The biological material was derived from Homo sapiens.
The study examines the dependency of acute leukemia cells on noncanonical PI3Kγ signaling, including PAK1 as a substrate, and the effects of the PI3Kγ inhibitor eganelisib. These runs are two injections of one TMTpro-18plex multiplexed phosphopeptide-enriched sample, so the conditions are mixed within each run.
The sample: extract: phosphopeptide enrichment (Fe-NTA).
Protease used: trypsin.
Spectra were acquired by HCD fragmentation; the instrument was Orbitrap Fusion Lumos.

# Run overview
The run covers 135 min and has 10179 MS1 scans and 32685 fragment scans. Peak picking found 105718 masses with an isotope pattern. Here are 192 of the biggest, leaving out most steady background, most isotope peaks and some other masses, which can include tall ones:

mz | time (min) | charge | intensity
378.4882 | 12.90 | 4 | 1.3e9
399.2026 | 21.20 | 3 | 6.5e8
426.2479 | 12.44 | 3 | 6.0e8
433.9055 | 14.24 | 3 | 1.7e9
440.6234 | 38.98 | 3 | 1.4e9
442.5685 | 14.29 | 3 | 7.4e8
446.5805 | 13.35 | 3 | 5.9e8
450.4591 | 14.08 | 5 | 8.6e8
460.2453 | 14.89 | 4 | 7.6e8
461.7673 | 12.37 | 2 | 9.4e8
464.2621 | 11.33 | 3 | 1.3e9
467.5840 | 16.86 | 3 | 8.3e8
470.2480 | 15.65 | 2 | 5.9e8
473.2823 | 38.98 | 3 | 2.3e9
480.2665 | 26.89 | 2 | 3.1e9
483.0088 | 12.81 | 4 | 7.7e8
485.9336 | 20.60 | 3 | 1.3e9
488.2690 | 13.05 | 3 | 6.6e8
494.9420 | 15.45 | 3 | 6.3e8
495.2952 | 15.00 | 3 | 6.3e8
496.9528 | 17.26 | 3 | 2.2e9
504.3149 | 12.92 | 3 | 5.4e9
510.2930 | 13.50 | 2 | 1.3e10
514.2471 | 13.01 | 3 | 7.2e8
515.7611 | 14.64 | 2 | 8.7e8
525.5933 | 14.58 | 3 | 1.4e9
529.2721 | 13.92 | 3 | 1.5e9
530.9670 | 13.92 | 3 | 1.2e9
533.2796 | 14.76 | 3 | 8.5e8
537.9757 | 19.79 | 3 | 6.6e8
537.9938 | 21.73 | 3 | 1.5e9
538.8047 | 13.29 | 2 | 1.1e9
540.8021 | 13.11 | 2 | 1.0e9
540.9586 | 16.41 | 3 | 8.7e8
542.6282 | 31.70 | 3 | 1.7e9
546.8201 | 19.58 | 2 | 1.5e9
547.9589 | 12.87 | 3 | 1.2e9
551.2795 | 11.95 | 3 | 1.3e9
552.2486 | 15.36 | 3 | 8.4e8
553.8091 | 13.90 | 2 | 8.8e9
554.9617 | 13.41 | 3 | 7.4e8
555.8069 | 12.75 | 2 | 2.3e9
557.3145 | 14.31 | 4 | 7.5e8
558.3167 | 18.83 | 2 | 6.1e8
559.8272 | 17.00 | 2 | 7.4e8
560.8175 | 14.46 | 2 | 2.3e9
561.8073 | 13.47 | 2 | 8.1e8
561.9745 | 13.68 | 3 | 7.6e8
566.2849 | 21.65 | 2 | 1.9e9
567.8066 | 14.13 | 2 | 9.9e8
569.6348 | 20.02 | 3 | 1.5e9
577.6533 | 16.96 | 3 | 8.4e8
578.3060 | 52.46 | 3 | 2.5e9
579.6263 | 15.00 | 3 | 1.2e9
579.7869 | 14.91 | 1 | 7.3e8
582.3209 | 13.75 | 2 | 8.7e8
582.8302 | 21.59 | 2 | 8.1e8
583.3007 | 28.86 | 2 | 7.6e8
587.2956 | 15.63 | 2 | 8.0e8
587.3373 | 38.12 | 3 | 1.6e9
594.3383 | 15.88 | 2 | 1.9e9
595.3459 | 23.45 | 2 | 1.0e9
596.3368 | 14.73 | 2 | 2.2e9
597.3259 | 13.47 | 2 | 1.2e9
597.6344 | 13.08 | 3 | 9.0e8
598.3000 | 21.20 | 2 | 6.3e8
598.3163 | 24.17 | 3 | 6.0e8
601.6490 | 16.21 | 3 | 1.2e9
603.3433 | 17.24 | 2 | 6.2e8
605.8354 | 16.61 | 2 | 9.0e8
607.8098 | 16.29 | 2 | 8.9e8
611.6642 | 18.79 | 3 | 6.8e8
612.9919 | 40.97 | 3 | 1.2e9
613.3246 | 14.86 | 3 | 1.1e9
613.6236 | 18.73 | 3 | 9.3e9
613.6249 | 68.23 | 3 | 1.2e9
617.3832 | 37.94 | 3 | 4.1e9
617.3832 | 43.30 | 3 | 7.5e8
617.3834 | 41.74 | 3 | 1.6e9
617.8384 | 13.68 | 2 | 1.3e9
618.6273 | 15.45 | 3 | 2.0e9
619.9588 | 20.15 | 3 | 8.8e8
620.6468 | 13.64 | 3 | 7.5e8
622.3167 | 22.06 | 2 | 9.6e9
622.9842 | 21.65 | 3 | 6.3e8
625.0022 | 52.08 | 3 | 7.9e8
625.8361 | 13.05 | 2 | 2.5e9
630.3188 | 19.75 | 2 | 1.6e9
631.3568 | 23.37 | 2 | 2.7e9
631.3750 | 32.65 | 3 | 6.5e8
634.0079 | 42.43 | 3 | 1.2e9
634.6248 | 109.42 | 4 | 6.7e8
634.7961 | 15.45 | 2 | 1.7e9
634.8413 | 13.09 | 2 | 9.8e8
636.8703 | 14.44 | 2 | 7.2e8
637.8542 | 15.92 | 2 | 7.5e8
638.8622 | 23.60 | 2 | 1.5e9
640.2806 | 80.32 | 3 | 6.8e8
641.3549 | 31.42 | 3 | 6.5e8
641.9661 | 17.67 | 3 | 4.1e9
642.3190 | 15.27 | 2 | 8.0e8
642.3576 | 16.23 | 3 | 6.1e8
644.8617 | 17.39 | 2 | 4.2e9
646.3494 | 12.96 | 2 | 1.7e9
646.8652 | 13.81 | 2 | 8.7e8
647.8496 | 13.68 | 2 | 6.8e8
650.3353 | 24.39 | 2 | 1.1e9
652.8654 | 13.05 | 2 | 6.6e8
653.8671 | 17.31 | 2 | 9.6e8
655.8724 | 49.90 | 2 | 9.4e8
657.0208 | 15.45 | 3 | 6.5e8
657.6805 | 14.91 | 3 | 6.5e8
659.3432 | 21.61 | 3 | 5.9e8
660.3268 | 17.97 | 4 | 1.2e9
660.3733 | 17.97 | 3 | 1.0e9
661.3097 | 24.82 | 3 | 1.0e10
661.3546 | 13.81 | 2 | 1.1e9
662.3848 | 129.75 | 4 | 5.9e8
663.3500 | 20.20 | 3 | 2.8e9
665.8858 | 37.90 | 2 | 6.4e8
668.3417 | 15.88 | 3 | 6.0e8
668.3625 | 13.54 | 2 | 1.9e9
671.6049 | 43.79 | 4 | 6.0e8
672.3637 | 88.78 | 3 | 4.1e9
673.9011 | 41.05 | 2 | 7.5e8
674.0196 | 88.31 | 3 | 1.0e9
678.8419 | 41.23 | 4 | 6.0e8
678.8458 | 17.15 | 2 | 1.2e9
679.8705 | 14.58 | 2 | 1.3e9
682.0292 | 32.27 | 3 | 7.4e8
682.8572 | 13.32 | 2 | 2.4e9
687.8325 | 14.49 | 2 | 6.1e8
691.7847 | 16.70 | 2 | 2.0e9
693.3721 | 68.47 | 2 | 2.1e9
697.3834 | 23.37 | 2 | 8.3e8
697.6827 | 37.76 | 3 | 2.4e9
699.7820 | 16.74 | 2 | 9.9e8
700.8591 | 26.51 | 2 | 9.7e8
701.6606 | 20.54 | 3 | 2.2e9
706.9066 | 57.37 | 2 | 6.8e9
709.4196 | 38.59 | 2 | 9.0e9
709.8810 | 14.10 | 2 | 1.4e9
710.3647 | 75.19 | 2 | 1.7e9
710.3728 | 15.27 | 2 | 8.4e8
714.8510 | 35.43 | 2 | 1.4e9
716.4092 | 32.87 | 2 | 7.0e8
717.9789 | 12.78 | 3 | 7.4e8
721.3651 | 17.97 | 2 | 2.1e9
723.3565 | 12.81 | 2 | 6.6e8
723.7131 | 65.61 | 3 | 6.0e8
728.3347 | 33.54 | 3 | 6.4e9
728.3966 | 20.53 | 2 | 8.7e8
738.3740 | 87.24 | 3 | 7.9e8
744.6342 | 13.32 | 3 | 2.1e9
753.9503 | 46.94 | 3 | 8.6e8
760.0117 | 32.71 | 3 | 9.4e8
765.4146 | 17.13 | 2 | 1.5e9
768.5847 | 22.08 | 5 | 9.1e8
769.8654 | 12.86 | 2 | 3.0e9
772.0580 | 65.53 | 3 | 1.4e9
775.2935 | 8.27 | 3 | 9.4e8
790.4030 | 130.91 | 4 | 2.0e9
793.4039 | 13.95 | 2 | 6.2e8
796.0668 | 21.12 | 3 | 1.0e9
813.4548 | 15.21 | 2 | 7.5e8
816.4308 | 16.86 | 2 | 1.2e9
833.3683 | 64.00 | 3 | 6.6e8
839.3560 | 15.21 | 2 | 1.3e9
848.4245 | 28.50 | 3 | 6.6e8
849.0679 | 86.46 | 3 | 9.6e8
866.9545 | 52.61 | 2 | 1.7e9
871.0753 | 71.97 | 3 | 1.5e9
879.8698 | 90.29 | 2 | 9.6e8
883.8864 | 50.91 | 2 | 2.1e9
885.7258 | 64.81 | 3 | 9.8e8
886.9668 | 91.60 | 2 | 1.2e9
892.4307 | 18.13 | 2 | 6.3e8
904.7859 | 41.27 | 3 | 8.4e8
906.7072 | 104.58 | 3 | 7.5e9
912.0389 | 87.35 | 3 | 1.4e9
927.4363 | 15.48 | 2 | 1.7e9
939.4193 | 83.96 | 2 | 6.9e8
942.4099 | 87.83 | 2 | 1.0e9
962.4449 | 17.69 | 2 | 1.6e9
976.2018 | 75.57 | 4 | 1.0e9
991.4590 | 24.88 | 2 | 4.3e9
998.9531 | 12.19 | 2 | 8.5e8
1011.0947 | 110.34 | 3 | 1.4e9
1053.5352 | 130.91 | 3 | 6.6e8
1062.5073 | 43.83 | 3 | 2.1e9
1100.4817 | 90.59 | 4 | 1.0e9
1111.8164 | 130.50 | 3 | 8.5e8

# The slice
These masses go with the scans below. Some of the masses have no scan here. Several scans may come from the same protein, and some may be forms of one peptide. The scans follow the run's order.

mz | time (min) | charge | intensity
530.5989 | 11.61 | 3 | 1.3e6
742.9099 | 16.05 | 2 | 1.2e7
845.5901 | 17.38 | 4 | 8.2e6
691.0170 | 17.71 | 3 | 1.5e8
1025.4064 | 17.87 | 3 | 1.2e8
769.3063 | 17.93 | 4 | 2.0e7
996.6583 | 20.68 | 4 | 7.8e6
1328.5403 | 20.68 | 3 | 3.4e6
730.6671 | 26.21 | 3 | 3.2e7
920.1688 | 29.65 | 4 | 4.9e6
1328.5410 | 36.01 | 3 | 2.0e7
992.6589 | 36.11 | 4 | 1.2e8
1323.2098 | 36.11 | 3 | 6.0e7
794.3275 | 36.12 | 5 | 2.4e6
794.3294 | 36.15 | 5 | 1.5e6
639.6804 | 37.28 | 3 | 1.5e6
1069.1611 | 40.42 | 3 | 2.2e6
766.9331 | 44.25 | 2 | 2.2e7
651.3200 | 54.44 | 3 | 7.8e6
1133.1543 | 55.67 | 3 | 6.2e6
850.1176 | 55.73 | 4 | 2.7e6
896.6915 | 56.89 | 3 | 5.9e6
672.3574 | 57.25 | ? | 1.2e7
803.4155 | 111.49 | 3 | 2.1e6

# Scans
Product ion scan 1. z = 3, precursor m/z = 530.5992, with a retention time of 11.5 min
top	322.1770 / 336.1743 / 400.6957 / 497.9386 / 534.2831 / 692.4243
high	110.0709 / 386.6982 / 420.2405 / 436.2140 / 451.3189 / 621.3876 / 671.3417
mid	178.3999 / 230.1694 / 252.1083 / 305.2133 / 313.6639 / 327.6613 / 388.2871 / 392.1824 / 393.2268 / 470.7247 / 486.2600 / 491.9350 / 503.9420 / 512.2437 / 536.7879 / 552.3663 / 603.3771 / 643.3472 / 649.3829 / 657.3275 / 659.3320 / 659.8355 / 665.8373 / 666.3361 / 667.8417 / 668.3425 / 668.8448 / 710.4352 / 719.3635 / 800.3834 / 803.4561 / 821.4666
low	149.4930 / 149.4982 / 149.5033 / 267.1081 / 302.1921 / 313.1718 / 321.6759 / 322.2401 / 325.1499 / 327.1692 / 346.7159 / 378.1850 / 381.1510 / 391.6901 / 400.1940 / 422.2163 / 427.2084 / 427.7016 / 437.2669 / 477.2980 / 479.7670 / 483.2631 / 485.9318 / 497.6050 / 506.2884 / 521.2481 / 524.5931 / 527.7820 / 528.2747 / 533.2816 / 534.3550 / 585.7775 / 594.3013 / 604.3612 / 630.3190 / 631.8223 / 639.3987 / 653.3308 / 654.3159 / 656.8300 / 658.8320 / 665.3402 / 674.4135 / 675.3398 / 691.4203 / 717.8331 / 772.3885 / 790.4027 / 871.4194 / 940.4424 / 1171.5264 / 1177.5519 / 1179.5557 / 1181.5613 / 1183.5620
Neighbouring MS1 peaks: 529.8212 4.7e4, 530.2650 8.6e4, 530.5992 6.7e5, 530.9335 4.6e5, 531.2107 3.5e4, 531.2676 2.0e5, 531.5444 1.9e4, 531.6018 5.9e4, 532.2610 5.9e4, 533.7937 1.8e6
Ranked matches:
- (tmtpro)-DNHEAS(ph)TK(tmtpro) (0.99)
Source protein: PC4 and SFRS1-interacting protein (PSIP1, O75475)
Assigned peaks:
110.0709	H immonium
252.1083	int(NH)
267.1081	int(HE)
305.2133	cleaved tag
327.1692	b3-H2O++
327.6613	b3-NH3++
336.1743	b3++
346.7159	y4-H3PO4++
381.1510	int(NHE)
386.6982	y4-H2O++
391.6901	b4-H2O++
392.1824	b4-NH3++
400.6957	b4++
420.2405	b1+
427.2084	b5-H2O++
427.7016	b5-NH3++
436.2140	b5++
451.3189	y1+
470.7247	b6-H3PO4++
479.7670	y6-H3PO4++
497.9386	prec-H3PO4+++
506.2884	a2+
521.2481	b7-H3PO4++
524.5931	prec-H2O+++
534.2831	b2+
534.3550	y2-H2O+
536.7879	y7-H3PO4++
552.3663	y2+
585.7775	y7++
621.3876	y3-H3PO4+
643.3472	a3+
653.3308	b3-H2O+
654.3159	b3-NH3+
671.3417	b3+
692.4243	y4-H3PO4+
719.3635	y3+
772.3885	y4-H2O+
790.4027	y4+
800.3834	b4+
821.4666	y5-H3PO4+
871.4194	b5+
940.4424	b6-H3PO4+

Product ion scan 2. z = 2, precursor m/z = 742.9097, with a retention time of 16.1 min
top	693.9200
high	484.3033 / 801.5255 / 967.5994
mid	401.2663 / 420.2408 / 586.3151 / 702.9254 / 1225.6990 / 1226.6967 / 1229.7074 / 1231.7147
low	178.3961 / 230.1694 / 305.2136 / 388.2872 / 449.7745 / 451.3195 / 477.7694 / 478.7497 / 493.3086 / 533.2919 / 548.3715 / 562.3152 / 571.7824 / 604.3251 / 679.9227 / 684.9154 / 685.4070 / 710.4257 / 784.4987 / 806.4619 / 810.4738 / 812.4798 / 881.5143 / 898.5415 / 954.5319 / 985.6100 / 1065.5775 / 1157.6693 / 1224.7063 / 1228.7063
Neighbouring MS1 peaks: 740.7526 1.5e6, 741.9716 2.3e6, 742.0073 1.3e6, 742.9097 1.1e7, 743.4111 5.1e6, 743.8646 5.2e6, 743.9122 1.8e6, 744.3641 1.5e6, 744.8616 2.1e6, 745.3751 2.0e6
Ranked matches:
- (tmtpro)-DPS(ph)PPRK(tmtpro) (0.85)
Source protein: Nucleolar MIF4G domain-containing protein 1 (NOM1, Q5C9Z4)
Assigned peaks:
305.2136	cleaved tag
401.2663	y4++
420.2408	b1+
451.3195	y1+
484.3033	y6-H3PO4++
533.2919	y6++
586.3151	b3-H3PO4+
693.9200	prec-H3PO4++
784.4987	y4-NH3+
801.5255	y4+
967.5994	y6-H3PO4+
1065.5775	y6+

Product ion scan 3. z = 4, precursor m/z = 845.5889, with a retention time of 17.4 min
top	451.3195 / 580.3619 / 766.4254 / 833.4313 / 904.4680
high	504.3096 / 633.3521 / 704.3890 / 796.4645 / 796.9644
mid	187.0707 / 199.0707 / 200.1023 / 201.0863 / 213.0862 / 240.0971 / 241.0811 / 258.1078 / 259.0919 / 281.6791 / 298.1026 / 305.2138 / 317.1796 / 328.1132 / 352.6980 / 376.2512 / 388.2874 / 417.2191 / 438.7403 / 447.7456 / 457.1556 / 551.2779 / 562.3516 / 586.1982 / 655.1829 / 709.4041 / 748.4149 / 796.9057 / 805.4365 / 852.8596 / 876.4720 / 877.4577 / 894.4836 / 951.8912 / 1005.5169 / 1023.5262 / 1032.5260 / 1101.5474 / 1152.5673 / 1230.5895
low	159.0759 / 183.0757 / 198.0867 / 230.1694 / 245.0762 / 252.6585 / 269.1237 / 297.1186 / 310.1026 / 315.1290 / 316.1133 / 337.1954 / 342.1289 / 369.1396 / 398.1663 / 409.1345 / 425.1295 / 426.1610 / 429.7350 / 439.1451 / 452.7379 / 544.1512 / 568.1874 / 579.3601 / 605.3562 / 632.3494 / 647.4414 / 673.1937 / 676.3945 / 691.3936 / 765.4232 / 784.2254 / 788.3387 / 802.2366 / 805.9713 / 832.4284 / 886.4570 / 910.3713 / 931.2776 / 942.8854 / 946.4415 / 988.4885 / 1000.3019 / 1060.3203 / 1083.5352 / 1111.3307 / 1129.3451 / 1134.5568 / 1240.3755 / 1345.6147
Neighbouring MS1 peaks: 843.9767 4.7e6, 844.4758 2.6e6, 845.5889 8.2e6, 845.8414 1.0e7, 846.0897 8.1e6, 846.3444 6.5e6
Ranked matches:
- (tmtpro)-AQEAEAQS(ph)EDDDEDT(ph)EEEQGEEK(tmtpro) (0.99)
Source protein: Nucleolar MIF4G domain-containing protein 1 (NOM1, Q5C9Z4)
Assigned peaks:
159.0759	int(GE-CO)
183.0757	int(EA-H2O)
187.0707	int(GE)
200.1023	int(AQ)
201.0863	int(EA)
240.0971	int(QE-H2O)
241.0811	int(EE-H2O)
245.0762	int(ED)
258.1078	int(QE)
259.0919	int(EE)
281.6791	y2-H2O++
297.1186	int(EQG-H2O)
298.1026	int(GEE-H2O)
305.2138	cleaved tag
315.1290	int(EQG)
316.1133	int(GEE)
376.2512	b1+
438.7403	y5-H2O++
447.7456	y5++
451.3195	y1+
504.3096	b2+
562.3516	y2-H2O+
580.3619	y2+
605.3562	a3+
633.3521	b3+
676.3945	a4+
691.3936	y3-H2O+
704.3890	b4+
709.4041	y3+
748.4149	y4-H2O+
766.4254	y4+
805.4365	a5+
833.4313	b5+
876.4720	y5-H2O+
877.4577	y5-NH3+
886.4570	b6-H2O+
894.4836	y5+
904.4680	b6+
1005.5169	y6-H2O+
1023.5262	y6+
1032.5260	b7+
1101.5474	b8-H3PO4+
1134.5568	y7-H2O+
1152.5673	y7+
1230.5895	b9-H3PO4+
1345.6147	b10-H3PO4+

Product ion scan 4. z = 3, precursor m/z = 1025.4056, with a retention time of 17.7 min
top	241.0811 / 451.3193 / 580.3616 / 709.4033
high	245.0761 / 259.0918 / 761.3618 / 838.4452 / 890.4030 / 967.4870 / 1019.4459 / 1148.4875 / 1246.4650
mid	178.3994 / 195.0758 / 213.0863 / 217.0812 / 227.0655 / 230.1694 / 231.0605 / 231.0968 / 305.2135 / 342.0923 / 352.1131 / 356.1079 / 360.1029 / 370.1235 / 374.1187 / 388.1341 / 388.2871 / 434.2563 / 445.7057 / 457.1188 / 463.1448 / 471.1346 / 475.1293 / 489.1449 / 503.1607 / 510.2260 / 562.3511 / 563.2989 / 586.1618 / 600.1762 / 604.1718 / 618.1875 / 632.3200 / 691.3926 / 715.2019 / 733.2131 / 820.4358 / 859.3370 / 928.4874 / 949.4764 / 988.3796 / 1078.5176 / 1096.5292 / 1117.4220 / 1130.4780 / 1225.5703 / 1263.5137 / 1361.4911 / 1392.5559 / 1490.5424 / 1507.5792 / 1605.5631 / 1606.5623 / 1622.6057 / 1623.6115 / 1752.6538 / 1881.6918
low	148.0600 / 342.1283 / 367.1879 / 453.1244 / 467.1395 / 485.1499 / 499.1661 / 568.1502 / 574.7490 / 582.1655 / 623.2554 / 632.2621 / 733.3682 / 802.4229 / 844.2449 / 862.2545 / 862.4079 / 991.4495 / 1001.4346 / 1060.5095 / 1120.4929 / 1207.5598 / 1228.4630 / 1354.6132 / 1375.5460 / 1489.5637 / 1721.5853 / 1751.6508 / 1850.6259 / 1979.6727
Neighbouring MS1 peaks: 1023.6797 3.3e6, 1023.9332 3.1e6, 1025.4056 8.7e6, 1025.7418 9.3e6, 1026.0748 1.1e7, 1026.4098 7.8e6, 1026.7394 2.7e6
Ranked matches:
- (tmtpro)-EES(ph)EEEEDEDDEEEEEEEK(tmtpro) (0.99)
Source protein: Protein DEK (DEK, P35659)
Assigned peaks:
217.0812	int(ED-CO)
227.0655	int(ED-H2O)
231.0605	int(DD)
231.0968	int(EE-CO)
241.0811	int(EE-H2O)
245.0761	int(ED)
259.0918	int(EE)
305.2135	cleaved tag
342.0923	int(DED-H2O)
356.1079	int(EED-H2O)
360.1029	int(DED)
370.1235	int(EEE-H2O)
374.1187	int(EED)
388.1341	int(EEE)
434.2563	b1+
451.3193	y1+
475.1293	int(DEDD)
489.1449	int(EDED)
503.1607	int(EEED)
562.3511	y2-H2O+
563.2989	b2+
580.3616	y2+
632.3200	b3-H3PO4+
691.3926	y3-H2O+
709.4033	y3+
761.3618	b4-H3PO4+
820.4358	y4-H2O+
838.4452	y4+
859.3370	b4+
890.4030	b5-H3PO4+
949.4764	y5-H2O+
967.4870	y5+
988.3796	b5+
1019.4459	b6-H3PO4+
1078.5176	y6-H2O+
1096.5292	y6+
1117.4220	b6+
1148.4875	b7-H3PO4+
1207.5598	y7-H2O+
1225.5703	y7+
1228.4630	b7-H2O+
1246.4650	b7+
1263.5137	b8-H3PO4+
1354.6132	y8+
1361.4911	b8+
1392.5559	b9-H3PO4+
1490.5424	b9+
1507.5792	b10-H3PO4+
1605.5631	b10+
1606.5623	b10+ isotope
1622.6057	b11-H3PO4+
1623.6115	b11-H3PO4+ isotope
1751.6508	b12-H3PO4+

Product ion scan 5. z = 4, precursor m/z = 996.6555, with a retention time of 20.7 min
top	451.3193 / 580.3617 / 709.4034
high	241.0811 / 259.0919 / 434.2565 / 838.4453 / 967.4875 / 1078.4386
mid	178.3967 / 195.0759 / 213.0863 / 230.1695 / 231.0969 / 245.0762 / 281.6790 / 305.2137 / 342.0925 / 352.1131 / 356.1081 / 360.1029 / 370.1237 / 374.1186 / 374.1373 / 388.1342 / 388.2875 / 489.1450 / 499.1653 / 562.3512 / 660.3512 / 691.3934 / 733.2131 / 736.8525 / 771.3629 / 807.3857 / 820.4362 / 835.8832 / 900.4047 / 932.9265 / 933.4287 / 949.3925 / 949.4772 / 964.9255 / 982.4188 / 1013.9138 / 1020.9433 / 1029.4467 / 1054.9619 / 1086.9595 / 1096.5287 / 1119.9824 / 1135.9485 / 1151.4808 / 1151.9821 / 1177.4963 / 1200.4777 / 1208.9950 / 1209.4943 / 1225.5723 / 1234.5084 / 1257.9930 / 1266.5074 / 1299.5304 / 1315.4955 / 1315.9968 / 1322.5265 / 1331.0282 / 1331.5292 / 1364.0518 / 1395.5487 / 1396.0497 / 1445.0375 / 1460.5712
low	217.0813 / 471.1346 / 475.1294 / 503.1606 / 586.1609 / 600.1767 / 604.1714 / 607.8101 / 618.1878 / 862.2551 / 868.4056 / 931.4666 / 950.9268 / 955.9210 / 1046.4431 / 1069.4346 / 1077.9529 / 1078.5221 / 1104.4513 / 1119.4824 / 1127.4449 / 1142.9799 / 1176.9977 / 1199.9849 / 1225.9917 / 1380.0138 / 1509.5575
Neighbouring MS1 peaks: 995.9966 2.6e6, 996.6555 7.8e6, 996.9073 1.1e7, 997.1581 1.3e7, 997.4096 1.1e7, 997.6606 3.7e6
Against scan 4, the neutral mass is about 909.40 Da heavier. Recurring here: that scan's b1+, y1+, y2+, y3+, y4+, y5+, y6+ and y7+.
Ranked matches:
- (tmtpro)-EPEM(ox)PGPREES(ph)EEEEDEDDEEEEEEEK(tmtpro) (0.99)
Source protein: Protein DEK (DEK, P35659)
Assigned peaks:
217.0813	int(ED-CO)
231.0969	int(EE-CO)
241.0811	int(EE-H2O)
245.0762	int(ED)
259.0919	int(EE)
281.6790	y2-H2O++
305.2137	cleaved tag
342.0925	int(DED-H2O)
356.1081	int(EED-H2O)
360.1029	int(DED)
370.1237	int(EEE-H2O)
374.1186	int(EED)
374.1373	int(PEM(ox))
388.1342	int(EEE)
434.2565	b1+
451.3193	y1+
475.1294	int(DEDD)
489.1450	int(EDED)
503.1606	int(EEED)
562.3512	y2-H2O+
580.3617	y2+
607.8101	b8++
660.3512	b3+
691.3934	y3-H2O+
709.4034	y3+
736.8525	b10++
771.3629	b11-H3PO4++
807.3857	b4+
820.4362	y4-H2O+
835.8832	b12-H3PO4++
838.4453	y4+
900.4047	b13-H3PO4++
949.3925	b13++
949.4772	y5-H2O+
964.9255	b14-H3PO4++
967.4875	y5+
1013.9138	b14++
1029.4467	b15-H3PO4++
1069.4346	b15-H2O++
1078.4386	b15++
1078.5221	y6-H2O+
1086.9595	b16-H3PO4++
1096.5287	y6+
1127.4449	b16-NH3++
1135.9485	b16++
1151.4808	b17-H3PO4++
1151.9821	b17-H3PO4++ isotope
1200.4777	b17++
1208.9950	b18-H3PO4++
1209.4943	b18-H3PO4++ isotope
1225.5723	y7+
1257.9930	b18++
1266.5074	b19-H3PO4++
1315.4955	b19++
1315.9968	b19++ isotope
1331.0282	b20-H3PO4++
1331.5292	b20-H3PO4++ isotope
1380.0138	b20++
1395.5487	b21-H3PO4++
1396.0497	b21-H3PO4++ isotope

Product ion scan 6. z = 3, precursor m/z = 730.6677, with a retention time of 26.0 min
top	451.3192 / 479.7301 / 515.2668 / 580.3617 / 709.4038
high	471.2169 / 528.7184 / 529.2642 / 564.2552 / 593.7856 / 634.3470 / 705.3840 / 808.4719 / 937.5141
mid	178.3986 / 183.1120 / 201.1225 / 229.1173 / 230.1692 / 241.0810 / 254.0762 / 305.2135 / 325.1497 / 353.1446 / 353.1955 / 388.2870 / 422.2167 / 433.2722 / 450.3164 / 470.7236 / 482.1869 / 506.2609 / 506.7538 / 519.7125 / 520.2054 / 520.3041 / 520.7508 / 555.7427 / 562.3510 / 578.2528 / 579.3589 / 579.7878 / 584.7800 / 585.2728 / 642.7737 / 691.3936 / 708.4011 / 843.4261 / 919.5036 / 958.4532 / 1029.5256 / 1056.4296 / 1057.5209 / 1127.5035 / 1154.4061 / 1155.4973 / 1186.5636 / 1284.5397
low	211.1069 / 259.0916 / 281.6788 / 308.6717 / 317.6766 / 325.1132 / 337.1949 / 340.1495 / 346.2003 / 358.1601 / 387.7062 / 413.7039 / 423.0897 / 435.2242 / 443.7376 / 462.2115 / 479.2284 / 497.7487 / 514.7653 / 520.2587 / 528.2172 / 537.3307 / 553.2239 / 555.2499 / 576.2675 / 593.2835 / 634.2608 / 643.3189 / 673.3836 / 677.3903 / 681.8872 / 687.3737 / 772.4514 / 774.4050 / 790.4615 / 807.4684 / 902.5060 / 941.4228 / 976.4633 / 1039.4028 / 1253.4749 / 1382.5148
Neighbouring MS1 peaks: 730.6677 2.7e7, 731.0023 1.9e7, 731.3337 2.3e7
Ranked matches:
- (tmtpro)-QSNAS(ph)S(ph)DVEVEEK(tmtpro) (0.99)
Source protein: PC4 and SFRS1-interacting protein (PSIP1, O75475)
Assigned peaks:
201.1225	int(VE-CO)
211.1069	int(VE-H2O)
229.1173	int(VE)
241.0810	int(EE-H2O)
259.0916	int(EE)
281.6788	y2-H2O++
305.2135	cleaved tag
340.1495	int(EVE-H2O)
346.2003	y3-H2O++
358.1601	int(EVE)
433.2722	b1+
451.3192	y1+
520.3041	b2+
562.3510	y2-H2O+
580.3617	y2+
634.3470	b3+
677.3903	a4+
687.3737	b4-H2O+
691.3936	y3-H2O+
705.3840	b4+
709.4038	y3+
774.4050	b5-H3PO4+
790.4615	y4-H2O+
808.4719	y4+
919.5036	y5-H2O+
937.5141	y5+
1056.4296	b7-H3PO4+
1154.4061	b7+
1155.4973	b8-H3PO4+
1253.4749	b8+
1284.5397	b9-H3PO4+
1382.5148	b9+

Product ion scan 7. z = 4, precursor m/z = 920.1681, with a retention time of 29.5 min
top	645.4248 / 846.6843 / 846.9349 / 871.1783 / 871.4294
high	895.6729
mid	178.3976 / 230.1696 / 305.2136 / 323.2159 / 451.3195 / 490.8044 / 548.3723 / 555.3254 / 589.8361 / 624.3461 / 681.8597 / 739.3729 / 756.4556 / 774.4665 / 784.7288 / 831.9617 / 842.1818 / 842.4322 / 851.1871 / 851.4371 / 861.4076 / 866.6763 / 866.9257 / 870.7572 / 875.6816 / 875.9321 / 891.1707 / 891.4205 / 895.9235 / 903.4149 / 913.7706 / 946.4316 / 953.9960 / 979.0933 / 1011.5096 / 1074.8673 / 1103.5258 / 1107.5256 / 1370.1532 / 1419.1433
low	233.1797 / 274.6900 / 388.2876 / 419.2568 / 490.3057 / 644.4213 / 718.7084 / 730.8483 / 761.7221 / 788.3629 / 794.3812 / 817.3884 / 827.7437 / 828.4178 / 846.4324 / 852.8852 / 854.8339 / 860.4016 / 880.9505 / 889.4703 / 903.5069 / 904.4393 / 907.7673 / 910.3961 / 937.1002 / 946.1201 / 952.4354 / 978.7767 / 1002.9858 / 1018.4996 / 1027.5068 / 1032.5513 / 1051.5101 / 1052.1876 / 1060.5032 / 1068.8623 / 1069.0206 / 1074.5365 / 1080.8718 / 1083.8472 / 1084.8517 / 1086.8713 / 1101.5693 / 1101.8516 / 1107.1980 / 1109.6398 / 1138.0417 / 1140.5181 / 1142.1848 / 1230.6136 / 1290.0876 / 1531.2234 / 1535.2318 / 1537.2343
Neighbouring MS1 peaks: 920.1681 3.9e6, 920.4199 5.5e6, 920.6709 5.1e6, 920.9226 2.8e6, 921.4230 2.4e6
Ranked matches:
- (tmtpro)-NK(tmtpro)EES(ph)S(ph)DDEDK(tmtpro)ES(ph)EEEPPK(tmtpro) (0.99)
Source protein: Protein DEK (DEK, P35659)
Assigned peaks:
274.6900	y2++
305.2136	cleaved tag
323.2159	y3++
419.2568	b1+
451.3195	y1+
490.8044	b3++
548.3723	y2+
555.3254	b4++
589.8361	b5-H3PO4++
645.4248	y3+
730.8483	b7-H3PO4++
756.4556	y4-H2O+
774.4665	y4+
788.3629	b8-H3PO4++
831.9617	y9-H3PO4++
852.8852	b9-H3PO4++
880.9505	y9++
889.4703	y10-H3PO4++
895.6729	prec-H3PO4++++
895.9235	prec-H3PO4++++ isotope
903.5069	y5+
910.3961	b10-H3PO4++
953.9960	y11-H3PO4++
1002.9858	y11++
1011.5096	y12-H3PO4++
1032.5513	y6+
1060.5032	y12++
1069.0206	y13-H3PO4++
1101.5693	y7-H3PO4+
1109.6398	b4+
1230.6136	y8-H3PO4+

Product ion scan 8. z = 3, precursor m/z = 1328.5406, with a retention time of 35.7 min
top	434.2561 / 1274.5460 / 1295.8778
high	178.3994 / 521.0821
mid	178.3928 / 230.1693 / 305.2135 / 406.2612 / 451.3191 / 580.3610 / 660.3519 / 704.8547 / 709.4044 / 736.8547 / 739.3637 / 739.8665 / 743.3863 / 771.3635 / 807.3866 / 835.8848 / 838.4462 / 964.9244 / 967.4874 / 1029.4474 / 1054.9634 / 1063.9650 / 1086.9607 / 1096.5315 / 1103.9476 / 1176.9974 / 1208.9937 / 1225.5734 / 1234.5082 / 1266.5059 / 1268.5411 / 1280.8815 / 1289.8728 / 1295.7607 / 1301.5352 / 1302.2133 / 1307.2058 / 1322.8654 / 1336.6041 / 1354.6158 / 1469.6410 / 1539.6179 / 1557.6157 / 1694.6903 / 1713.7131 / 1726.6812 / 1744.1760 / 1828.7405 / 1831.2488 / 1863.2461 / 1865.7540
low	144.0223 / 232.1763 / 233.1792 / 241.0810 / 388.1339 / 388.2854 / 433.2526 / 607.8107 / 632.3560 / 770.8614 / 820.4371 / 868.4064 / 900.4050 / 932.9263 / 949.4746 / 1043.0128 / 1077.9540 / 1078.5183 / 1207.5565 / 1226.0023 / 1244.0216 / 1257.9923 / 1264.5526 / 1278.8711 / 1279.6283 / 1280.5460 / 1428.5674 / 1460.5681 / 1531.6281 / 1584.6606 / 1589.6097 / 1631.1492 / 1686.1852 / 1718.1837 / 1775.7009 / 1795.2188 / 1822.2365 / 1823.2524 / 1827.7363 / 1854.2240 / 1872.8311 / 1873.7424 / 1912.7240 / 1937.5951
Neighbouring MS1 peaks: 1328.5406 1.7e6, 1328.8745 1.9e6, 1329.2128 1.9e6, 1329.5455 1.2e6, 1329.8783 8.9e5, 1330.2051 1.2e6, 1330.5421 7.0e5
The same neutral mass as scan 5, at another charge, but 15 min later. The peaks in common include that scan's b18++, y1+, y2+, y3+, y4+, y5+, y6+ and y7+.
Ranked matches:
- (tmtpro)-EPEM(ox)PGPREES(ph)EEEEDEDDEEEEEEEK(tmtpro) (0.99)
Source protein: Protein DEK (DEK, P35659)
Assigned peaks:
305.2135	cleaved tag
388.1339	int(EEE)
406.2612	a1+
434.2561	b1+
451.3191	y1+
580.3610	y2+
607.8107	b8++
632.3560	a3+
660.3519	b3+
709.4044	y3+
736.8547	b10++
743.3863	b4-CH4SO+
771.3635	b11-H3PO4++
807.3866	b4+
820.4371	y4-H2O+
835.8848	b12-H3PO4++
838.4462	y4+
900.4050	b13-H3PO4++
949.4746	y5-H2O+
964.9244	b14-H3PO4++
967.4874	y5+
1029.4474	b15-H3PO4++
1078.5183	y6-H2O+
1086.9607	b16-H3PO4++
1096.5315	y6+
1207.5565	y7-H2O+
1208.9937	b18-H3PO4++
1225.5734	y7+
1257.9923	b18++
1266.5059	b19-H3PO4++
1295.8778	prec-H3PO4+++
1307.2058	prec-CH4SO+++
1322.8654	prec-NH3+++
1336.6041	y8-H2O+
1354.6158	y8+
1469.6410	y9+
1584.6606	y10+
1713.7131	y11+
1726.6812	y26-H3PO4++
1828.7405	y12+

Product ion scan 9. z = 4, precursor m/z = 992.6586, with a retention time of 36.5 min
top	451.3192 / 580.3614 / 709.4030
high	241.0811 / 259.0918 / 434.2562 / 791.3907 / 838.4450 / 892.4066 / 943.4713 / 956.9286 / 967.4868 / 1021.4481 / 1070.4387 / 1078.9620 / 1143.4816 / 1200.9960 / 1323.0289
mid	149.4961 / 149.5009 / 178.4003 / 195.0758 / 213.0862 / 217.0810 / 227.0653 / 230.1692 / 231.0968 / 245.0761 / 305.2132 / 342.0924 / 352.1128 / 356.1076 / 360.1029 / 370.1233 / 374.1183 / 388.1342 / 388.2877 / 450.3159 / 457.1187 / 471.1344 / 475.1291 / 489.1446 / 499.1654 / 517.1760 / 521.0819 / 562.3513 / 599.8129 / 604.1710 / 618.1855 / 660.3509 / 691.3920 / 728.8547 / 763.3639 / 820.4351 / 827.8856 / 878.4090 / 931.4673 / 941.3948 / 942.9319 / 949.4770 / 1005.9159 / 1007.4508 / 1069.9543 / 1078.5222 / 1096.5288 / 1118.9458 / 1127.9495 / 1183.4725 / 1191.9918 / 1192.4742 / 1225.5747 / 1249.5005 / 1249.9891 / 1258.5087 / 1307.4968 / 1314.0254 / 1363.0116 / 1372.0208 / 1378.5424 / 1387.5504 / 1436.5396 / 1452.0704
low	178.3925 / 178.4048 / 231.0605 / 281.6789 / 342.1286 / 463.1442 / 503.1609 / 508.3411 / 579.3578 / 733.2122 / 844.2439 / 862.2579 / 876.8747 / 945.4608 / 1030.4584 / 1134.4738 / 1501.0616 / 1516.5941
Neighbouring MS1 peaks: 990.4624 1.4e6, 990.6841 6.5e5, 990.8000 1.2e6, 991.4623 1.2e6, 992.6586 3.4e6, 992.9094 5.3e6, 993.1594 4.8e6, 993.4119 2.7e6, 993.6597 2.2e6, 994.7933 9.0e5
Relative to scan 5, this peptide measures about 15.99 Da lighter. The peaks in common include that scan's b3+, y1+, y2+, y3+, y4+, y5+, y6+ and y7+. Shifted by that mass, divided by the ion's charge: that scan's b4+ to 791.3907, b8++ to 599.8129, b10++ to 728.8547, b13++ to 941.3948, b14++ to 1005.9159.
Ranked matches:
- (tmtpro)-EPEMPGPREES(ph)EEEEDEDDEEEEEEEK(tmtpro) (0.99)
Source protein: Protein DEK (DEK, P35659)
Assigned peaks:
217.0810	int(ED-CO)
227.0653	int(ED-H2O)
231.0605	int(DD)
231.0968	int(EE-CO)
241.0811	int(EE-H2O)
245.0761	int(ED)
259.0918	int(EE)
281.6789	y2-H2O++
305.2132	cleaved tag
342.0924	int(DED-H2O)
356.1076	int(EED-H2O)
360.1029	int(DED)
370.1233	int(EEE-H2O)
374.1183	int(EED)
388.1342	int(EEE)
434.2562	b1+
451.3192	y1+
475.1291	int(DEDD)
489.1446	int(EDED)
503.1609	int(EEED)
517.1760	int(EEEE)
562.3513	y2-H2O+
580.3614	y2+
599.8129	b8++
660.3509	b3+
691.3920	y3-H2O+
709.4030	y3+
728.8547	b10++
763.3639	b11-H3PO4++
791.3907	b4+
820.4351	y4-H2O+
827.8856	b12-H3PO4++
838.4450	y4+
876.8747	b12++
892.4066	b13-H3PO4++
941.3948	b13++
945.4608	b6+
949.4770	y5-H2O+
956.9286	b14-H3PO4++
967.4868	y5+
1005.9159	b14++
1021.4481	b15-H3PO4++
1070.4387	b15++
1078.5222	y6-H2O+
1078.9620	b16-H3PO4++
1096.5288	y6+
1118.9458	b16-H2O++
1127.9495	b16++
1143.4816	b17-H3PO4++
1183.4725	b17-H2O++
1192.4742	b17++
1200.9960	b18-H3PO4++
1225.5747	y7+
1249.9891	b18++
1258.5087	b19-H3PO4++
1307.4968	b19++
1323.0289	b20-H3PO4++
1363.0116	b20-H2O++
1372.0208	b20++
1387.5504	b21-H3PO4++
1436.5396	b21++
1452.0704	b22-H3PO4++
1501.0616	b22++
1516.5941	b23-H3PO4++

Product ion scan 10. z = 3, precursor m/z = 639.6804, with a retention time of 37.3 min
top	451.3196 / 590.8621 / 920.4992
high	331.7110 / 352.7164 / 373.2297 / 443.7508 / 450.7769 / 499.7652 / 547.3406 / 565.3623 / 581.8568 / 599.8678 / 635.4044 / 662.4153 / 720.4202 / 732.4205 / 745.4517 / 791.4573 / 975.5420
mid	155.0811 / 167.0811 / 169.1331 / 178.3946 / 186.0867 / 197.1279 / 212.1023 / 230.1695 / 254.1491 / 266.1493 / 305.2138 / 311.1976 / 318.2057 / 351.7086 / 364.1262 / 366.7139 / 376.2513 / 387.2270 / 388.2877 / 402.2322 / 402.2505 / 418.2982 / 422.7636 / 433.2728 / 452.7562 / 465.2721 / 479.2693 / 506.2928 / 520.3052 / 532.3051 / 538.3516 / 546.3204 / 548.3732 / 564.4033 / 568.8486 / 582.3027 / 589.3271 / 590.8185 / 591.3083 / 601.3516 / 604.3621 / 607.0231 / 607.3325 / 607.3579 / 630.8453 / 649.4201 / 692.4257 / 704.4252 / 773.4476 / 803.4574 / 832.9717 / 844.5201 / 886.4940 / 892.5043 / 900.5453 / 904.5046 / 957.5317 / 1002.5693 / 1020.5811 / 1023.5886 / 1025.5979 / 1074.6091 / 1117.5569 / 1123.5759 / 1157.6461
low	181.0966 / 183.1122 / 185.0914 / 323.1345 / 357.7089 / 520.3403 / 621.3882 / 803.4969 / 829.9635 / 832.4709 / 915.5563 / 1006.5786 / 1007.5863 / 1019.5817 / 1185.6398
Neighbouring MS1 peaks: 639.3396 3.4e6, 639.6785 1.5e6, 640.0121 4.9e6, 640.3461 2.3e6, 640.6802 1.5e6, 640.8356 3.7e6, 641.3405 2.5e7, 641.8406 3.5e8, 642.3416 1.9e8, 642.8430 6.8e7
Ranked matches:
- (tmtpro)-LEGQATAVT(ph)PNK(tmtpro) (0.99)
Source protein: Oxysterol-binding protein-related protein 11 (OSBPL11, Q9BXB4)
Assigned peaks:
305.2138	cleaved tag
331.7110	y3++
373.2297	y4-H3PO4++
418.2982	b1+
422.7636	y5-H3PO4++
451.3196	y1+
547.3406	b2+
565.3623	y2+
604.3621	b3+
607.0231	prec-H3PO4+++
607.3579	prec-H3PO4+++ isotope
662.4153	y3+
704.4252	a4+
732.4205	b4+
745.4517	y4-H3PO4+
803.4574	b5+
844.5201	y5-H3PO4+
886.4940	b6-H2O+
904.5046	b6+
915.5563	y6-H3PO4+
957.5317	b7-H2O+
975.5420	b7+
1074.6091	b8+
1157.6461	b9-H3PO4+

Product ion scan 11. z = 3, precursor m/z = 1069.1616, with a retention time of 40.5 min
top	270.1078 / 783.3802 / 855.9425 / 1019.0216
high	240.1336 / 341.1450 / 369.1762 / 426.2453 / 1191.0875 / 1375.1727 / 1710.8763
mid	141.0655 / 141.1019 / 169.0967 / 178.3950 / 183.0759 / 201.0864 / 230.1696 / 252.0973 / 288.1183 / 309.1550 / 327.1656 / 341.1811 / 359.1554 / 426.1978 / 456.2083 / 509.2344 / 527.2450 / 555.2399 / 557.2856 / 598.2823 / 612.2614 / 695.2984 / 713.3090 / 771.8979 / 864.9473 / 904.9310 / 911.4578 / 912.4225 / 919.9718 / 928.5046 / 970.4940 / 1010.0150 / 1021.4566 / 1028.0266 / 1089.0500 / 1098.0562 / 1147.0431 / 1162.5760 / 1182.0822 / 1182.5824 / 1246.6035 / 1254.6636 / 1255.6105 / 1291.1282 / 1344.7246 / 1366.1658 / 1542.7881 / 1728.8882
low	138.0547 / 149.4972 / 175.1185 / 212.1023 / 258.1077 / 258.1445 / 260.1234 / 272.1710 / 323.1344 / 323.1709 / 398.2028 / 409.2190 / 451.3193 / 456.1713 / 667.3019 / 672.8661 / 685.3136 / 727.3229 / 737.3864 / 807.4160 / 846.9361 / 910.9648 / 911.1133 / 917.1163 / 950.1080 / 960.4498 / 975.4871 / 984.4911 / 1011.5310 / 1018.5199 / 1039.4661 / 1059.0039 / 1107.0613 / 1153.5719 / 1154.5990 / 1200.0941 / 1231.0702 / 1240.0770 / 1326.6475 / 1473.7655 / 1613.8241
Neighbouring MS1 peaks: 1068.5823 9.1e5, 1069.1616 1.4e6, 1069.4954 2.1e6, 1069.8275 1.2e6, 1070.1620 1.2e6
Ranked matches:
- (ac)-SASAPAAEGEGTPTQPAS(ph)EK(tmtpro)EPEMPGPR (0.99)
Source protein: Protein DEK (DEK, P35659)
Assigned peaks:
141.1019	int(AP-CO)
169.0967	int(AP)
175.1185	y1+
183.0759	b2-H2O+
201.0864	b2+
240.1336	int(APA)
258.1077	int(AEG)
260.1234	a3+
270.1078	b3-H2O+
272.1710	y2+
288.1183	b3+
309.1550	int(PTQ-H2O)
327.1656	int(PTQ)
341.1450	b4-H2O+
359.1554	b4+
369.1762	int(PAAE)
398.2028	int(TQPA)
409.2190	y4-NH3+
426.1978	int(PAAEG)
426.2453	y4+
456.2083	b5+
509.2344	b6-H2O+
527.2450	b6+
555.2399	int(PAAEGE)
557.2856	y5+
598.2823	b7+
672.8661	y9++
727.3229	b8+
737.3864	y10++
771.8979	y11-H3PO4++
783.3802	y7+
807.4160	y12-H3PO4++
855.9425	y13-H3PO4++
904.9310	y13++
912.4225	y8+
919.9718	y14-H3PO4++
960.4498	y14-NH3++
970.4940	y15-H3PO4++
1019.0216	y16-H3PO4++
1059.0039	y16-H2O++
1098.0562	y18-H3PO4++
1147.0431	y18++
1162.5760	y19-H3PO4++
1191.0875	y20-H3PO4++
1231.0702	y20-H2O++
1240.0770	y20++
1255.6105	y21-H3PO4++
1291.1282	y22-H3PO4++
1326.6475	y23-H3PO4++
1344.7246	y9+
1375.1727	y24-H3PO4++
1473.7655	y10+
1542.7881	y11-H3PO4+
1613.8241	y12-H3PO4+
1710.8763	y13-H3PO4+

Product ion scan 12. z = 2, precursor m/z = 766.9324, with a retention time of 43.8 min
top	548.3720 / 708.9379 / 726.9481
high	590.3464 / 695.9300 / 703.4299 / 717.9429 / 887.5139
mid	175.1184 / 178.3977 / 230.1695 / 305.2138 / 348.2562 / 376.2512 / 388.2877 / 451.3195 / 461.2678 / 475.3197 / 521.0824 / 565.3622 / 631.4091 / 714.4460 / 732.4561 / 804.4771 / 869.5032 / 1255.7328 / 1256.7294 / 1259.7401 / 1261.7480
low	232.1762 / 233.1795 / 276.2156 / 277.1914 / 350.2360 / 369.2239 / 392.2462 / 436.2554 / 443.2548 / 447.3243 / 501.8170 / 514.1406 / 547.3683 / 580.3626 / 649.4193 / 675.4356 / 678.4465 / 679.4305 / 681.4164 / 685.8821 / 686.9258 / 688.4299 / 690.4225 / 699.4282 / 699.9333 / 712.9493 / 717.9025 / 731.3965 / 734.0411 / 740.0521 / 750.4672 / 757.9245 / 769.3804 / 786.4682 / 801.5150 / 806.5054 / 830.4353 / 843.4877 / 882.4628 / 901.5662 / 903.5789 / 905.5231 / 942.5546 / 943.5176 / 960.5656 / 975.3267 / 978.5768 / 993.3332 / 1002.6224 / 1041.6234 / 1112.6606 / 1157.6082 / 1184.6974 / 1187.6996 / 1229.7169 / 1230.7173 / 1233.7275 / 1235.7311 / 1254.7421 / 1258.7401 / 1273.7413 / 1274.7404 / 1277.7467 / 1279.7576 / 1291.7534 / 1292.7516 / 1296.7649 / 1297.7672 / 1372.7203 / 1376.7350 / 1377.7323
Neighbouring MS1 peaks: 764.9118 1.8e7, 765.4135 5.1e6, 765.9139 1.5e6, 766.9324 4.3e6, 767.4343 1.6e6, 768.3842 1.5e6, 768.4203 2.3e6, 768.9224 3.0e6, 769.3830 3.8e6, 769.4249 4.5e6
Ranked matches:
- (tmtpro)-AVDITT(ph)PK(tmtpro) (0.98)
Source protein: PC4 and SFRS1-interacting protein (PSIP1, O75475)
Assigned peaks:
305.2138	cleaved tag
348.2562	a1+
376.2512	b1+
447.3243	a2+
451.3195	y1+
475.3197	b2+
548.3720	y2+
590.3464	b3+
631.4091	y3-H3PO4+
675.4356	a4+
703.4299	b4+
717.9429	prec-H3PO4++
732.4561	y4-H3PO4+
757.9245	prec-H2O++
786.4682	b5-H2O+
804.4771	b5+
830.4353	y4+
887.5139	b6-H3PO4+
943.5176	y5+
960.5656	y6-H3PO4+
1157.6082	y7+

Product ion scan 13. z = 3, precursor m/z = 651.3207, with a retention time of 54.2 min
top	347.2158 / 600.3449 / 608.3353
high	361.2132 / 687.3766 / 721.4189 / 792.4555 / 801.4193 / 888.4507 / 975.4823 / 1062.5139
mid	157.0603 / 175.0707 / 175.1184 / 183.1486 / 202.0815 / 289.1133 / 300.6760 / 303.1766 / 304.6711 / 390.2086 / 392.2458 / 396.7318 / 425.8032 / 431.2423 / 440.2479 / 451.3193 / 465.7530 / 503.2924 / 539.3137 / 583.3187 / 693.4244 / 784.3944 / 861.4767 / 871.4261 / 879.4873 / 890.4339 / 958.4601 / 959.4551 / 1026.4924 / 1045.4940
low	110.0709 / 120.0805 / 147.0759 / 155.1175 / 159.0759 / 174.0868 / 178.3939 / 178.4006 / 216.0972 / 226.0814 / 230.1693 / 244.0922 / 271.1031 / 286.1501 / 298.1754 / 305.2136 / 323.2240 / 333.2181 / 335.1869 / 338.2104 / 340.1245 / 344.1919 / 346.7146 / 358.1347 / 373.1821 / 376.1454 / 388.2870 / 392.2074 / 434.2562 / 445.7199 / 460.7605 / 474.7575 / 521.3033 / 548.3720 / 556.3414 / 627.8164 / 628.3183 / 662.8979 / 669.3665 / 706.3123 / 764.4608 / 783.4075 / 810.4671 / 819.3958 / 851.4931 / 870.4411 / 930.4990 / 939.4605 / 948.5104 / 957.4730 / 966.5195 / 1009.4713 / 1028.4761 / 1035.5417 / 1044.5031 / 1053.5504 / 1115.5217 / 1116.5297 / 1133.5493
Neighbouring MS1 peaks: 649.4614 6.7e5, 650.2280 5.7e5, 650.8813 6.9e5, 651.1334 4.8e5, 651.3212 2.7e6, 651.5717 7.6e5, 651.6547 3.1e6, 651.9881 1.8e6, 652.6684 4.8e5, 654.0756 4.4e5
Ranked matches:
- (tmtpro)-SFS(ph)LASSSNSPISQR (0.99)
Source protein: Oxysterol-binding protein-related protein 11 (OSBPL11, Q9BXB4)
Assigned peaks:
120.0805	F immonium
147.0759	int(SS-CO)
157.0603	int(SS-H2O)
159.0759	int(AS)
174.0868	int(SN-CO)
175.0707	int(SS)
175.1184	y1+
202.0815	int(SN)
216.0972	int(SQ)
271.1031	int(SSN-H2O)
286.1501	y2-NH3+
289.1133	int(SSN)
298.1754	int(SPI)
300.6760	y5++
303.1766	y2+
305.2136	cleaved tag
335.1869	y6-H2O++
344.1919	y6++
373.1821	y3-NH3+
376.1454	int(SSSN)
390.2086	y3+
392.2074	y7-H2O++
392.2458	b1+
503.2924	y4+
521.3033	b2-H2O+
539.3137	b2+
583.3187	y5-NH3+
600.3449	y5+
608.3353	b3-H3PO4+
669.3665	y6-H2O+
687.3766	y6+
706.3123	b3+
721.4189	b4-H3PO4+
783.4075	y7-H2O+
784.3944	y7-NH3+
792.4555	b5-H3PO4+
801.4193	y7+
819.3958	b4+
870.4411	y8-H2O+
871.4261	y8-NH3+
879.4873	b6-H3PO4+
888.4507	y8+
890.4339	b5+
957.4730	y9-H2O+
958.4601	y9-NH3+
959.4551	b6-H2O+
966.5195	b7-H3PO4+
975.4823	y9+
1044.5031	y10-H2O+
1045.4940	y10-NH3+
1053.5504	b8-H3PO4+
1062.5139	y10+
1116.5297	y11-NH3+
1133.5493	y11+

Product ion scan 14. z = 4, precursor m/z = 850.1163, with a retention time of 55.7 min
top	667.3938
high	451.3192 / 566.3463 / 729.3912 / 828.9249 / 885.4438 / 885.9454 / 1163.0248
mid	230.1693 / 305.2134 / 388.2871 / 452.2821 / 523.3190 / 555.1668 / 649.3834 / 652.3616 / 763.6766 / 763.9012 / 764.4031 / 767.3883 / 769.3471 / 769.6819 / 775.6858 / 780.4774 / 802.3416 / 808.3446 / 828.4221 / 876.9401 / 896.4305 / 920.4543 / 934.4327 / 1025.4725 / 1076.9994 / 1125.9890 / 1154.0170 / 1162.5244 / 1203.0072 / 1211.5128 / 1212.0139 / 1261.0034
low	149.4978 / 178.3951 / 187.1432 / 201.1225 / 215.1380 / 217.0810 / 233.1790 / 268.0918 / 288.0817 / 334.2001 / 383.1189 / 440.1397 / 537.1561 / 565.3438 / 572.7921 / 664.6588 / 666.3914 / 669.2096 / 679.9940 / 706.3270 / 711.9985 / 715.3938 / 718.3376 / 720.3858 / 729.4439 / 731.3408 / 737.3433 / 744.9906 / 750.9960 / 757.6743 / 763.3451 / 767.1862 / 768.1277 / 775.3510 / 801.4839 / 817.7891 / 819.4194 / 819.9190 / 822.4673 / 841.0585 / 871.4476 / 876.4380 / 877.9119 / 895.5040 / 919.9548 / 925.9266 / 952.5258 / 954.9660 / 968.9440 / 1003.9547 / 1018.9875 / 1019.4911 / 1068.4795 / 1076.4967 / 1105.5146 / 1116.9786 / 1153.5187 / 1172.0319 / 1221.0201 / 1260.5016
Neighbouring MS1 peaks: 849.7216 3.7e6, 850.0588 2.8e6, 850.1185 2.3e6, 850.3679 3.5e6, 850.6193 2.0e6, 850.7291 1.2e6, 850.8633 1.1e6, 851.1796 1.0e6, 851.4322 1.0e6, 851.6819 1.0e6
Ranked matches:
- (tmtpro)-FAEDEEK(tmtpro)S(ph)ENS(ph)S(ph)EDGDITDK(tmtpro) (0.99)
Source protein: Nucleolar MIF4G domain-containing protein 1 (NOM1, Q5C9Z4)
Assigned peaks:
187.1432	int(IT-CO)
215.1380	int(IT)
217.0810	int(TD)
288.0817	int(DGD)
305.2134	cleaved tag
334.2001	y3++
451.3192	y1+
452.2821	b1+
523.3190	b2+
566.3463	y2+
649.3834	y3-H2O+
652.3616	b3+
667.3938	y3+
720.3858	b7-H2O++
729.3912	b7++
763.9012	b8-H3PO4++
764.4031	b8-H3PO4++ isotope
767.3883	b4+
780.4774	y4+
828.4221	b9-H3PO4++
828.9249	b9-H3PO4++ isotope
885.4438	b10-H3PO4++
885.9454	b10-H3PO4++ isotope
895.5040	y5+
896.4305	b5+
925.9266	b10-NH3++
934.4327	b10++
952.5258	y6+
968.9440	b11-H3PO4++
1025.4725	b6+
1260.5016	b16-H3PO4++

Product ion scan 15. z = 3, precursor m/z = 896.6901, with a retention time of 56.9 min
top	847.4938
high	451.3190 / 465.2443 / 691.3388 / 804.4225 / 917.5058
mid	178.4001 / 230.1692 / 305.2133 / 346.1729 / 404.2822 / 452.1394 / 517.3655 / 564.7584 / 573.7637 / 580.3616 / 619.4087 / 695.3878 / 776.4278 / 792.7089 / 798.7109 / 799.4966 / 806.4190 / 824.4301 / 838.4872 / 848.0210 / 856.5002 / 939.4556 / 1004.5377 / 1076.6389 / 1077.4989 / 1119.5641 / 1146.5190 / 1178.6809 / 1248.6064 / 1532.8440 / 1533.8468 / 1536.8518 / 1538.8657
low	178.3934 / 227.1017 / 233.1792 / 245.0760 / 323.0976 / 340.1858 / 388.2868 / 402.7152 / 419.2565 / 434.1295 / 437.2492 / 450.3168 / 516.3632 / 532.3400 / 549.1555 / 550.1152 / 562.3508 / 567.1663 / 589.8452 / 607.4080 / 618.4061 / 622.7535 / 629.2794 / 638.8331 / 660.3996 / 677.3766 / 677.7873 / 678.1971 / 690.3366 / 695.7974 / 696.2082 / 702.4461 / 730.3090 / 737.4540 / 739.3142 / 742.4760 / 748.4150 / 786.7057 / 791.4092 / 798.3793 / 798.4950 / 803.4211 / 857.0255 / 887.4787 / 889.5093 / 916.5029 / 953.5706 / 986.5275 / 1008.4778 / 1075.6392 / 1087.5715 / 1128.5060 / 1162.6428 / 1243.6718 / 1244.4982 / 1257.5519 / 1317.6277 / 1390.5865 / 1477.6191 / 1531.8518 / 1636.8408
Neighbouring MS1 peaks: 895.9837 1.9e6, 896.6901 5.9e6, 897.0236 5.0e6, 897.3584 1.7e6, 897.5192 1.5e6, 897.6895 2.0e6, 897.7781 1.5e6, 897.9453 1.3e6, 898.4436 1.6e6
Ranked matches:
- (tmtpro)-C(cam)PEILSDES(ph)S(ph)S(ph)DEDEK(tmtpro) (0.99)
Source protein: Protein DEK (DEK, P35659)
Assigned peaks:
305.2133	cleaved tag
340.1858	int(PEI)
437.2492	a1+
451.3190	y1+
465.2443	b1+
562.3508	y2-H2O+
580.3616	y2+
677.3766	y3-H2O+
691.3388	b3+
695.3878	y3+
776.4278	a4+
804.4225	b4+
806.4190	y4-H2O+
824.4301	y4+
889.5093	a5+
917.5058	b5+
939.4556	y5+
986.5275	b6-H2O+
1004.5377	b6+
1008.4778	y6-H3PO4+
1119.5641	b7+
1248.6064	b8+
1317.6277	b9-H3PO4+

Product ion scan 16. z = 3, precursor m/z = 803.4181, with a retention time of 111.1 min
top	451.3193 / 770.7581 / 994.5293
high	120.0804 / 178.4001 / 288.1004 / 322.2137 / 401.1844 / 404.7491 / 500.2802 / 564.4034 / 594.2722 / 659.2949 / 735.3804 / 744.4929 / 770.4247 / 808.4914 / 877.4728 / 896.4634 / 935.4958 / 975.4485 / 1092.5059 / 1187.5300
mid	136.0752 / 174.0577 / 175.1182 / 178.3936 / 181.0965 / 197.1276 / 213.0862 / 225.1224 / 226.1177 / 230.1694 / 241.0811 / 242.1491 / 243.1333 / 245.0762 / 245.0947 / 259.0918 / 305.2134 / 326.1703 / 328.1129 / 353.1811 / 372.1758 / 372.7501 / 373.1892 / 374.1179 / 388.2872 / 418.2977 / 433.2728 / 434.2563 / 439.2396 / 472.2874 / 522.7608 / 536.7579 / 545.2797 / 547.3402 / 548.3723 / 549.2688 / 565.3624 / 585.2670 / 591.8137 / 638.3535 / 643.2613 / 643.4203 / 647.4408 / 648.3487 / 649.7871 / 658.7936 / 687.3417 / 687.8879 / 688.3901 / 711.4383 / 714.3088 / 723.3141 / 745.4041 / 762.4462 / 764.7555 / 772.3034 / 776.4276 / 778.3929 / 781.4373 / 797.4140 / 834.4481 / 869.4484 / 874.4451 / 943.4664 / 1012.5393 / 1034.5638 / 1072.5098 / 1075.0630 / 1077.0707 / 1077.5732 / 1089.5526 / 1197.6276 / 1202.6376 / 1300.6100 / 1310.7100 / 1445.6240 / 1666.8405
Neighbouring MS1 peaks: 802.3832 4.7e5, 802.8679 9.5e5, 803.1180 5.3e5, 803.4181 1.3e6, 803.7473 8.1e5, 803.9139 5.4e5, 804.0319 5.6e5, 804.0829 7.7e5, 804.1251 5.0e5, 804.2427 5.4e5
Ranked matches:
- (tmtpro)-QFS(ph)IDPDLLVDSENK(tmtpro) (0.90)
Source protein: Isoform 2 of Heat shock factor protein 2 (HSF2, Q03933-2)
Assigned peaks:
120.0804	F immonium
305.2134	cleaved tag
326.1703	int(IDP)
328.1129	int(DPD)
433.2728	b1+
451.3193	y1+
565.3624	y2+
762.4462	b4-H3PO4+
770.7581	prec-H3PO4+++
781.4373	y4+
797.4140	prec-H2O+++
877.4728	b5-H3PO4+
896.4634	y5+
975.4485	b5+
1072.5098	b6+
1089.5526	b7-H3PO4+
1187.5300	b7+
1202.6376	b8-H3PO4+
1300.6100	b8+
Probably co-isolated: (tmtpro)-RLS(ph)PGSDIYVTVSSMALAR [z=3] - y1+ 175.1182, y6+ 648.3487, y7+ 735.3804, y8+ 834.4481, y9+ 935.4958, y10+ 1034.5638, y11+ 1197.6276, y12+ 1310.7100, y16+ 1666.8405

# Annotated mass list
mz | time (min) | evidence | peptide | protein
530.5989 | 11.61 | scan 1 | (tmtpro)-DNHEAS(ph)TK(tmtpro) | PSIP1
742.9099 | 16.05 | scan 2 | (tmtpro)-DPS(ph)PPRK(tmtpro) | NOM1
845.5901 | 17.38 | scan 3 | (tmtpro)-AQEAEAQS(ph)EDDDEDT(ph)EEEQGEEK(tmtpro) | NOM1
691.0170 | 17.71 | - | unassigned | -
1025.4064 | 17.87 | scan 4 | (tmtpro)-EES(ph)EEEEDEDDEEEEEEEK(tmtpro) | DEK
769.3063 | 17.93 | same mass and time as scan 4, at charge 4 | (tmtpro)-EES(ph)EEEEDEDDEEEEEEEK(tmtpro) | DEK
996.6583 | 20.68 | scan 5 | (tmtpro)-EPEM(ox)PGPREES(ph)EEEEDEDDEEEEEEEK(tmtpro) | DEK
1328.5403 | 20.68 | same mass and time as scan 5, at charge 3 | (tmtpro)-EPEM(ox)PGPREES(ph)EEEEDEDDEEEEEEEK(tmtpro) | DEK
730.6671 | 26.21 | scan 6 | (tmtpro)-QSNAS(ph)S(ph)DVEVEEK(tmtpro) | PSIP1
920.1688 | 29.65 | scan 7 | (tmtpro)-NK(tmtpro)EES(ph)S(ph)DDEDK(tmtpro)ES(ph)EEEPPK(tmtpro) | DEK
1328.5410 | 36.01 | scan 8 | (tmtpro)-EPEM(ox)PGPREES(ph)EEEEDEDDEEEEEEEK(tmtpro) | DEK
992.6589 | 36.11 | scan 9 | (tmtpro)-EPEMPGPREES(ph)EEEEDEDDEEEEEEEK(tmtpro) | DEK
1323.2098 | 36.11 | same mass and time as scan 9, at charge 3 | (tmtpro)-EPEMPGPREES(ph)EEEEDEDDEEEEEEEK(tmtpro) | DEK
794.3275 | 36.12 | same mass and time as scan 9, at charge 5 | (tmtpro)-EPEMPGPREES(ph)EEEEDEDDEEEEEEEK(tmtpro) | DEK
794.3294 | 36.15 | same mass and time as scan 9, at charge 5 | (tmtpro)-EPEMPGPREES(ph)EEEEDEDDEEEEEEEK(tmtpro) | DEK
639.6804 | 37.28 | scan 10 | (tmtpro)-LEGQATAVT(ph)PNK(tmtpro) | OSBPL11
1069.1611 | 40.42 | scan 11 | (ac)-SASAPAAEGEGTPTQPAS(ph)EK(tmtpro)EPEMPGPR | DEK
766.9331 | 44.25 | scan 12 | (tmtpro)-AVDITT(ph)PK(tmtpro) | PSIP1
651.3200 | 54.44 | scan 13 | (tmtpro)-SFS(ph)LASSSNSPISQR | OSBPL11
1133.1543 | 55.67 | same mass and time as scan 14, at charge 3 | (tmtpro)-FAEDEEK(tmtpro)S(ph)ENS(ph)S(ph)EDGDITDK(tmtpro) | NOM1
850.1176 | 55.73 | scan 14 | (tmtpro)-FAEDEEK(tmtpro)S(ph)ENS(ph)S(ph)EDGDITDK(tmtpro) | NOM1
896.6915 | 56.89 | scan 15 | (tmtpro)-C(cam)PEILSDES(ph)S(ph)S(ph)DEDEK(tmtpro) | DEK
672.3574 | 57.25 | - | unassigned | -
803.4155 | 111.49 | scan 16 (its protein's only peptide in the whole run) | (tmtpro)-QFS(ph)IDPDLLVDSENK(tmtpro) | HSF2 (rests on one peptide)

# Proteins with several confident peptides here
- Scans 1, 6 and 12: 3 peptides of PC4 and SFRS1-interacting protein (PSIP1, O75475). These scans cover residues 101-113, 136-143 and 502-509 of its 530 residues.
- Scans 2, 3 and 14: 3 peptides of Nucleolar MIF4G domain-containing protein 1 (NOM1, Q5C9Z4). These scans cover residues 137-143, 273-295 and 310-329 of its 860 residues.
- Scans 4, 5, 7, 8, 9, 11 and 15: 5 peptides of Protein DEK (DEK, P35659). These scans cover residues 2-48, 222-237 and 239-257 of its 375 residues.
- Scans 10 and 13: 2 peptides of Oxysterol-binding protein-related protein 11 (OSBPL11, Q9BXB4). These scans cover residues 19-30 and 172-186 of its 747 residues.